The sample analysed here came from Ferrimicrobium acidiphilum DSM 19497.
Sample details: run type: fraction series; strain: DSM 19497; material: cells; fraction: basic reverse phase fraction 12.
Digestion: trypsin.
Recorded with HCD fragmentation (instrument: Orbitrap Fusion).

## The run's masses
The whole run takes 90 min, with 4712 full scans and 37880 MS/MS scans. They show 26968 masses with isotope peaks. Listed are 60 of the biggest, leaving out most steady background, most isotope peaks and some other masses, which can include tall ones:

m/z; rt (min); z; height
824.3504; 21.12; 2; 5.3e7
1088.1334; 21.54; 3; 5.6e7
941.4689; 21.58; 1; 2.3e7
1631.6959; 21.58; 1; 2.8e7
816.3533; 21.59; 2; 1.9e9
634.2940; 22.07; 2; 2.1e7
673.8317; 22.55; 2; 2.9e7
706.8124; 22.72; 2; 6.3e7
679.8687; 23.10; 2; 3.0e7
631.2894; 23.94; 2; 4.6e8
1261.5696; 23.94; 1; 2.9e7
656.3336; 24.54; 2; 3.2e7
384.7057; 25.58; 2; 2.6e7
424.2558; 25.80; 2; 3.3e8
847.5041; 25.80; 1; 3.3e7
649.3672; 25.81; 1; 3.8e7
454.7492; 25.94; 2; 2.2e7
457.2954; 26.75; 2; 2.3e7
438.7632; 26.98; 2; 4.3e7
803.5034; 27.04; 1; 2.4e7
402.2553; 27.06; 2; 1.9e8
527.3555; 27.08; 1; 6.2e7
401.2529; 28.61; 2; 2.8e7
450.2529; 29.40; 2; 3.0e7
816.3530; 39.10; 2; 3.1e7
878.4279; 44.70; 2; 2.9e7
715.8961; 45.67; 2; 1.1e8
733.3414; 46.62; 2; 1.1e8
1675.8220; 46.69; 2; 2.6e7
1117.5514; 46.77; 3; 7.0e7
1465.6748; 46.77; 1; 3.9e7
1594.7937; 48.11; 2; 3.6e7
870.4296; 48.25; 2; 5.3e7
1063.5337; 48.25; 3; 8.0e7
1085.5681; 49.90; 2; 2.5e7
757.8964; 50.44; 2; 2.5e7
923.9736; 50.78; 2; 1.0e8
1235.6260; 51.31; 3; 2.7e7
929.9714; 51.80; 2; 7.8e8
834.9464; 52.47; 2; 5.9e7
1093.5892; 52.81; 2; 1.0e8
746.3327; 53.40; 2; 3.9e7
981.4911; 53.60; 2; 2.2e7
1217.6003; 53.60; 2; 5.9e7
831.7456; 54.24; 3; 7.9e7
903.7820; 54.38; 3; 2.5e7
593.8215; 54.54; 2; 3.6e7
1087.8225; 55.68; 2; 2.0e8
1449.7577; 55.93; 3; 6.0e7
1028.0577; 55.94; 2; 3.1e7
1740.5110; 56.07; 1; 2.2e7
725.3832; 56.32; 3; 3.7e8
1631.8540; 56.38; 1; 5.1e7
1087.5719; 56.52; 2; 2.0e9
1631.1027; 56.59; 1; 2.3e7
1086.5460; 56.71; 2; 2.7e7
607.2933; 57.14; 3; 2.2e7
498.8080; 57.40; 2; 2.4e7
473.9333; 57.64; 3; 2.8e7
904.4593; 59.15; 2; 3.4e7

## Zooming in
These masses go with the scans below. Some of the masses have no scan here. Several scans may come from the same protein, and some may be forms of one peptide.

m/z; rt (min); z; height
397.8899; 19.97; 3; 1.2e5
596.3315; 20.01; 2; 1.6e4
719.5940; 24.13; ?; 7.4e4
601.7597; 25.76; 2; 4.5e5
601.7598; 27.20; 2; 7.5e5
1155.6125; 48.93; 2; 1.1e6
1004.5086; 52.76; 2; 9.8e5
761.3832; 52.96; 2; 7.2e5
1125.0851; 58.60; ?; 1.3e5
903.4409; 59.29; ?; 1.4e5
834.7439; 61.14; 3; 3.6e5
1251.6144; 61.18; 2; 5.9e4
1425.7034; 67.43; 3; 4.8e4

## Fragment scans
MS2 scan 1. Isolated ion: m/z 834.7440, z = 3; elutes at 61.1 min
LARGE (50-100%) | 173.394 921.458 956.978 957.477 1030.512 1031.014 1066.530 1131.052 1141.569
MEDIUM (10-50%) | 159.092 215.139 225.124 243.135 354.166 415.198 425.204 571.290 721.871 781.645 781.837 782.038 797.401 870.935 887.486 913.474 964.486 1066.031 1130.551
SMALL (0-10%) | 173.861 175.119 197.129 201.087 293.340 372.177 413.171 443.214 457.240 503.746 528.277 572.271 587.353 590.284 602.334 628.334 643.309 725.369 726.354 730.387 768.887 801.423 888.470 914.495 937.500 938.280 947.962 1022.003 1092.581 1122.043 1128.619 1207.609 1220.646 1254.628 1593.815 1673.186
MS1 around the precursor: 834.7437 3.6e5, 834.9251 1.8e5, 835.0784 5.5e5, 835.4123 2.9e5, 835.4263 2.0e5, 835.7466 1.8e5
Leading candidate: ELEAFATFGSELDKYAQAQLDR 99%
Explained peaks: {"175.119": "y1", "602.334": "y5", "730.387": "y6", "801.423": "y7", "964.486": "y8", "1092.581": "y9", "1207.609": "y10", "725.369": "y12(2+)", "768.887": "y13(2+)", "797.401": "y14(2+)", "870.935": "y15(2+)", "921.458": "y16(2+)", "956.978": "y17(2+)", "1030.512": "y18(2+)", "1066.031": "y19(2+)", "1130.551": "y20(2+)", "243.135": "b2", "372.177": "b3", "443.214": "b4", "590.284": "b5", "947.962": "y17-H2O(2+)", "1022.003": "y18-NH3(2+)", "1122.043": "y20-NH3(2+)", "225.124": "b2-H2O", "354.166": "b3-H2O", "425.204": "b4-H2O", "572.271": "b5-H2O", "643.309": "b6-H2O", "215.139": "a2", "201.087": "internal EA", "957.477": "y17(2+) iso1", "1031.014": "y18(2+) iso1", "1066.530": "y19(2+) iso1", "1131.052": "y20(2+) iso1"}

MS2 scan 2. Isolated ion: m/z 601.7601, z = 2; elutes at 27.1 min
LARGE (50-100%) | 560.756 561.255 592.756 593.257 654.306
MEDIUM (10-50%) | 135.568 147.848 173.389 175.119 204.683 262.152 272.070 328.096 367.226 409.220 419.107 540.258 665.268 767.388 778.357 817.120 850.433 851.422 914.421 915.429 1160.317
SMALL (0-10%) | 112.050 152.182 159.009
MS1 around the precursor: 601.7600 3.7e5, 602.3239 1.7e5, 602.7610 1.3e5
Leading candidate: QC[Carbamidomethyl]M[Oxidation]INMFSR 99%
Explained peaks: {"175.119": "y1", "262.152": "y2", "409.220": "y3", "540.258": "y4", "654.306": "y5", "767.388": "y6", "914.421": "y7", "272.070": "b2-NH3", "419.107": "b3-NH3", "592.756": "parent-H2O(2+)", "593.257": "parent-H2O(2+) iso1", "915.429": "y7 iso1"}

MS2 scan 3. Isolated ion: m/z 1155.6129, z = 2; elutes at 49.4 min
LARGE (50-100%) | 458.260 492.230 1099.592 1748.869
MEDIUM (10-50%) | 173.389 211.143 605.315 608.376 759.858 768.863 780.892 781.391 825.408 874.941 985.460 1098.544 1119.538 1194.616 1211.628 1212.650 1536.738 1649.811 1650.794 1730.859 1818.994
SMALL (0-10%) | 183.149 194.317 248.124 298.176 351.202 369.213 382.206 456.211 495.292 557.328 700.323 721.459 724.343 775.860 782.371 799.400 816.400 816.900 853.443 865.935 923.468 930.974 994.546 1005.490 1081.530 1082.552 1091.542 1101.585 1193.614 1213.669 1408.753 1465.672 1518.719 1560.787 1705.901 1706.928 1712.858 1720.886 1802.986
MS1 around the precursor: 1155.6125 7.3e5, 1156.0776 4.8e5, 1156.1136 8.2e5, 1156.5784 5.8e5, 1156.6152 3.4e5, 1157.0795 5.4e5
Leading candidate: INSEGAQVGELLPVGQILPTSTS 90%
Explained peaks: {"492.230": "y5", "605.315": "y6", "1099.592": "y11", "700.323": "b7", "799.400": "b8", "985.460": "b10", "1098.544": "b11", "1211.628": "b12", "1705.901": "b17", "1818.994": "b18", "781.391": "b8-H2O", "782.371": "b8-NH3", "1193.614": "b12-H2O", "382.206": "internal PVGQ", "495.292": "internal PVGQI", "608.376": "internal PVGQIL", "1194.616": "b12-H2O iso1"}

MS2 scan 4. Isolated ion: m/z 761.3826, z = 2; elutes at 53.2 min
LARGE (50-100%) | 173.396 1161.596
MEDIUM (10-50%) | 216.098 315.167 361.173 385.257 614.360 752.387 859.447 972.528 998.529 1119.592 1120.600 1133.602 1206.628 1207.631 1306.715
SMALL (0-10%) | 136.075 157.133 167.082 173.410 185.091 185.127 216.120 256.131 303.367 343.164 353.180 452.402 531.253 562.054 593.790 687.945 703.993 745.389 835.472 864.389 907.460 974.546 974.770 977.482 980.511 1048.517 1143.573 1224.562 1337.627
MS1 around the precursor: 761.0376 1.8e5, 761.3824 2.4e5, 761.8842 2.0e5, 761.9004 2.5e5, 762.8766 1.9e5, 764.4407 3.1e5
Leading candidate: ALLADIHTYYPSAS 80%
Explained peaks: {"361.173": "y4", "1224.562": "y11", "1337.627": "y12", "185.127": "b2", "835.472": "b8", "998.529": "b9", "1161.596": "b10", "343.164": "y4-H2O", "980.511": "b9-H2O", "1143.573": "b10-H2O", "157.133": "a2", "1133.602": "a10", "752.387": "parent-H2O(2+)", "256.131": "internal PSA", "136.075": "Y immonium"}

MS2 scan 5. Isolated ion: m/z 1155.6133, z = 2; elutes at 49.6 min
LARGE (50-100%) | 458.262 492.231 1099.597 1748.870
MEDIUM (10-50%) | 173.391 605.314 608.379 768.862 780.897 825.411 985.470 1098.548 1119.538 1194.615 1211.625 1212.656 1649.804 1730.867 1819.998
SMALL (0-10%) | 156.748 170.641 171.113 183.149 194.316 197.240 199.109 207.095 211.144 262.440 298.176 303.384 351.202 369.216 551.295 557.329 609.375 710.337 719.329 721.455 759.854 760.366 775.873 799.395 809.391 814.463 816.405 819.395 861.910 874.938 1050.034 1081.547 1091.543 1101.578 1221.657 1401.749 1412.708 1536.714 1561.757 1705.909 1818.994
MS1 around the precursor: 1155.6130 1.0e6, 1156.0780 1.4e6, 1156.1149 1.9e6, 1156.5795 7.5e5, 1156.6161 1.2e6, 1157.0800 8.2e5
The same precursor as scan 3 and at about the same time. The peaks in common include scan 3's b8, b11, b12, b17, b18, y5, y6 and y11.
Leading candidate: INSEGAQVGELLPVGQILPTSTS 90%
Explained peaks: {"207.095": "y2", "492.231": "y5", "605.314": "y6", "1099.597": "y11", "799.395": "b8", "1098.548": "b11", "1211.625": "b12", "1705.909": "b17", "1818.994": "b18", "608.379": "internal PVGQIL", "1819.998": "b18 iso1"}

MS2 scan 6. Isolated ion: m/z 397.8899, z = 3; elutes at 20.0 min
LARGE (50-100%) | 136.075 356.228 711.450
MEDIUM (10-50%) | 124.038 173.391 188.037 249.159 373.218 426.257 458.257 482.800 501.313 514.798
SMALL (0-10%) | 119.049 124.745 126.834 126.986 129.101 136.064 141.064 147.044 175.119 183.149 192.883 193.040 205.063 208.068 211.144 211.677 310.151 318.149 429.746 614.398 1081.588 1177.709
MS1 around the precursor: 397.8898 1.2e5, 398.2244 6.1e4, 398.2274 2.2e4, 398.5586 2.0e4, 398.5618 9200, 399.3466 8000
Leading candidate: YLGM[Oxidation]PIKPTR 99%
Explained peaks: {"175.119": "y1", "373.218": "y3", "501.313": "y4", "614.398": "y5", "711.450": "y6", "356.228": "y6(2+)", "429.746": "y7(2+)", "458.257": "y8(2+)", "514.798": "y9(2+)", "426.257": "y8-CH4SO(2+)", "482.800": "y9-CH4SO(2+)", "249.159": "a2", "183.149": "internal PI-CO", "205.063": "internal GM[Oxidation]", "211.144": "internal PI", "318.149": "internal LGM[Oxidation]", "136.075": "Y immonium"}

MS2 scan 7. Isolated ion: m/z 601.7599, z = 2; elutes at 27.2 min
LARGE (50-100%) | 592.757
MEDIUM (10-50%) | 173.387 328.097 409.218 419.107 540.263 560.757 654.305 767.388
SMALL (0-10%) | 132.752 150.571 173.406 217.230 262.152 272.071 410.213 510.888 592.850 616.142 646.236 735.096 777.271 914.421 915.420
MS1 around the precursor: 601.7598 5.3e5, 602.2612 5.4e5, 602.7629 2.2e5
Same precursor as scan 2 and at about the same time. The peaks in common include that scan's y2, y3, y4, y5, y6 and y7.
Leading candidate: QC[Carbamidomethyl]M[Oxidation]INMFSR 99%
Explained peaks: {"262.152": "y2", "409.218": "y3", "540.263": "y4", "654.305": "y5", "767.388": "y6", "914.421": "y7", "272.071": "b2-NH3", "419.107": "b3-NH3", "646.236": "b5-NH3", "777.271": "b6-NH3", "592.757": "parent-H2O(2+)", "915.420": "y7 iso1"}

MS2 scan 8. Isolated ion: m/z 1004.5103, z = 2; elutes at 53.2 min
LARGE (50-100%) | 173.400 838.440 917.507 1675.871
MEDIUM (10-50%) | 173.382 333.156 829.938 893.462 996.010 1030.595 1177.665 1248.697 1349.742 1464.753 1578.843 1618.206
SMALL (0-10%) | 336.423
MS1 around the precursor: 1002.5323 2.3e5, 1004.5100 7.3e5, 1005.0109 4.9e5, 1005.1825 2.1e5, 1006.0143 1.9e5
Leading candidate: GFQPNDTAFLGQLQSSGIK 90%
Explained peaks: {"917.507": "y9", "1030.595": "y10", "1177.665": "y11", "1248.697": "y12", "1349.742": "y13", "1464.753": "y14", "1675.871": "y16", "838.440": "y16(2+)", "333.156": "b3", "829.938": "y16-NH3(2+)", "893.462": "y17-H2O(2+)", "996.010": "parent-NH3(2+)"}

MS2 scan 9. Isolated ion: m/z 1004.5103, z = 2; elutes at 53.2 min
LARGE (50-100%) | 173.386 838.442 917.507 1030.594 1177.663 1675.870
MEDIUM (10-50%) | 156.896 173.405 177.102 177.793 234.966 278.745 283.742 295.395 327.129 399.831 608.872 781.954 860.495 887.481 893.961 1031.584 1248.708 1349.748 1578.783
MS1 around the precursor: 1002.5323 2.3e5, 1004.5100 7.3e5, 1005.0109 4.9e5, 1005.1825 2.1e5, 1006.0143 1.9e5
The same precursor as scan 8 and at about the same time. Recurring here: that scan's y9, y10, y11, y12, y13, y16 and y16(2+).
Leading candidate: GFQPNDTAFLGQLQSSGIK 90%
Explained peaks: {"860.495": "y8", "917.507": "y9", "1030.594": "y10", "1177.663": "y11", "1248.708": "y12", "1349.748": "y13", "1675.870": "y16", "838.442": "y16(2+)", "893.961": "y17-NH3(2+)", "177.102": "a2", "327.129": "internal PND"}

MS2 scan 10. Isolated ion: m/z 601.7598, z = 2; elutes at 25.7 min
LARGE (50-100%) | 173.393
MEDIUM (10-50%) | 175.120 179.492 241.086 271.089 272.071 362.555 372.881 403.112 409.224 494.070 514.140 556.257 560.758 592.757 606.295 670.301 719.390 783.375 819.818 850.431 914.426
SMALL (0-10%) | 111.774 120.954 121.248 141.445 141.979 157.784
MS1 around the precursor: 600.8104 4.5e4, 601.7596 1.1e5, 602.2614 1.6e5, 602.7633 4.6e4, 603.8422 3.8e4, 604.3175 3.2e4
Same precursor as scan 2. A modification may sit on another residue here, which would move the fragments between the two sites. The peaks in common include scan 2's y1, y3 and y7.
Leading candidate: QC[Carbamidomethyl]MINM[Oxidation]FSR 99%
Explained peaks: {"175.120": "y1", "409.224": "y3", "556.257": "y4", "670.301": "y5", "914.426": "y7", "719.390": "y6-CH4SO", "850.431": "y7-CH4SO", "271.089": "b2-H2O", "272.071": "b2-NH3", "403.112": "b3-NH3", "592.757": "parent-H2O(2+)"}

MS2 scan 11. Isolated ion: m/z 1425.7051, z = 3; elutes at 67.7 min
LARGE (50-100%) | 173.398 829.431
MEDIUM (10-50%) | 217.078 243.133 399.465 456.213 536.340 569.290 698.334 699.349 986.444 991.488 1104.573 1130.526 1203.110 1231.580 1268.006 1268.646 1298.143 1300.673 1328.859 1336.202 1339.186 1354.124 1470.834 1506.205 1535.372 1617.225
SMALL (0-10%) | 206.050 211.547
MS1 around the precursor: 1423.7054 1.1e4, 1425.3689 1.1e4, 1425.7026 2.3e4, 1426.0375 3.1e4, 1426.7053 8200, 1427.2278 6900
Leading candidate: no confident match

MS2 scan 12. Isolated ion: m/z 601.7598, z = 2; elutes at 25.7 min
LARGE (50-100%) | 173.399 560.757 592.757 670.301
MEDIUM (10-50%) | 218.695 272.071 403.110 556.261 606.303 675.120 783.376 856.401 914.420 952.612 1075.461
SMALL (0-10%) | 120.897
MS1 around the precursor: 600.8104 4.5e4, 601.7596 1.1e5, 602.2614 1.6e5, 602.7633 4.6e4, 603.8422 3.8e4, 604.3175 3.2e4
Same precursor as scan 10 and at about the same time. The peaks in common include scan 10's y4, y5 and y7.
Leading candidate: QC[Carbamidomethyl]MINM[Oxidation]FSR 99%
Explained peaks: {"556.261": "y4", "670.301": "y5", "783.376": "y6", "914.420": "y7", "606.303": "y5-CH4SO", "272.071": "b2-NH3", "403.110": "b3-NH3", "592.757": "parent-H2O(2+)"}

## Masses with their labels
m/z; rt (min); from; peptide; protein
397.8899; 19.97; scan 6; YLGM[Oxidation]PIKPTR; PDZ domain (Also known as DHR or GLGF) (A0A0D8FT06)
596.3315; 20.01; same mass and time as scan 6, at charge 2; YLGM[Oxidation]PIKPTR; PDZ domain (Also known as DHR or GLGF) (A0A0D8FT06)
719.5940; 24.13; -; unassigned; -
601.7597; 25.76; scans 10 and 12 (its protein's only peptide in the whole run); QC[Carbamidomethyl]MINM[Oxidation]FSR; Putative endoribonuclease L-PSP (A0A0D8FUH2) (rests on one peptide)
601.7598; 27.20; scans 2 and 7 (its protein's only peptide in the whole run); QC[Carbamidomethyl]M[Oxidation]INMFSR; Putative endoribonuclease L-PSP (A0A0D8FUH2) (rests on one peptide)
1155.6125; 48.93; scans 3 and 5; INSEGAQVGELLPVGQILPTSTS; livK
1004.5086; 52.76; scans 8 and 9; GFQPNDTAFLGQLQSSGIK; livK
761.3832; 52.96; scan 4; ALLADIHTYYPSAS (uncertain); livK, if the peptide is right
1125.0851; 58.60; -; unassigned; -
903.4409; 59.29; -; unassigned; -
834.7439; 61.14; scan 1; ELEAFATFGSELDKYAQAQLDR; atpA
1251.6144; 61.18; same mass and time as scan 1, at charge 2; ELEAFATFGSELDKYAQAQLDR; atpA
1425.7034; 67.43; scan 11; unassigned; -

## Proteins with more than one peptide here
- Scans 3, 5, 8 and 9: 2 peptides of Leucine-specific-binding protein (livK, A0A0D8FQH3). These scans cover residues 248-266 and 378-400 of its 421 residues. Scan 4 may belong here too.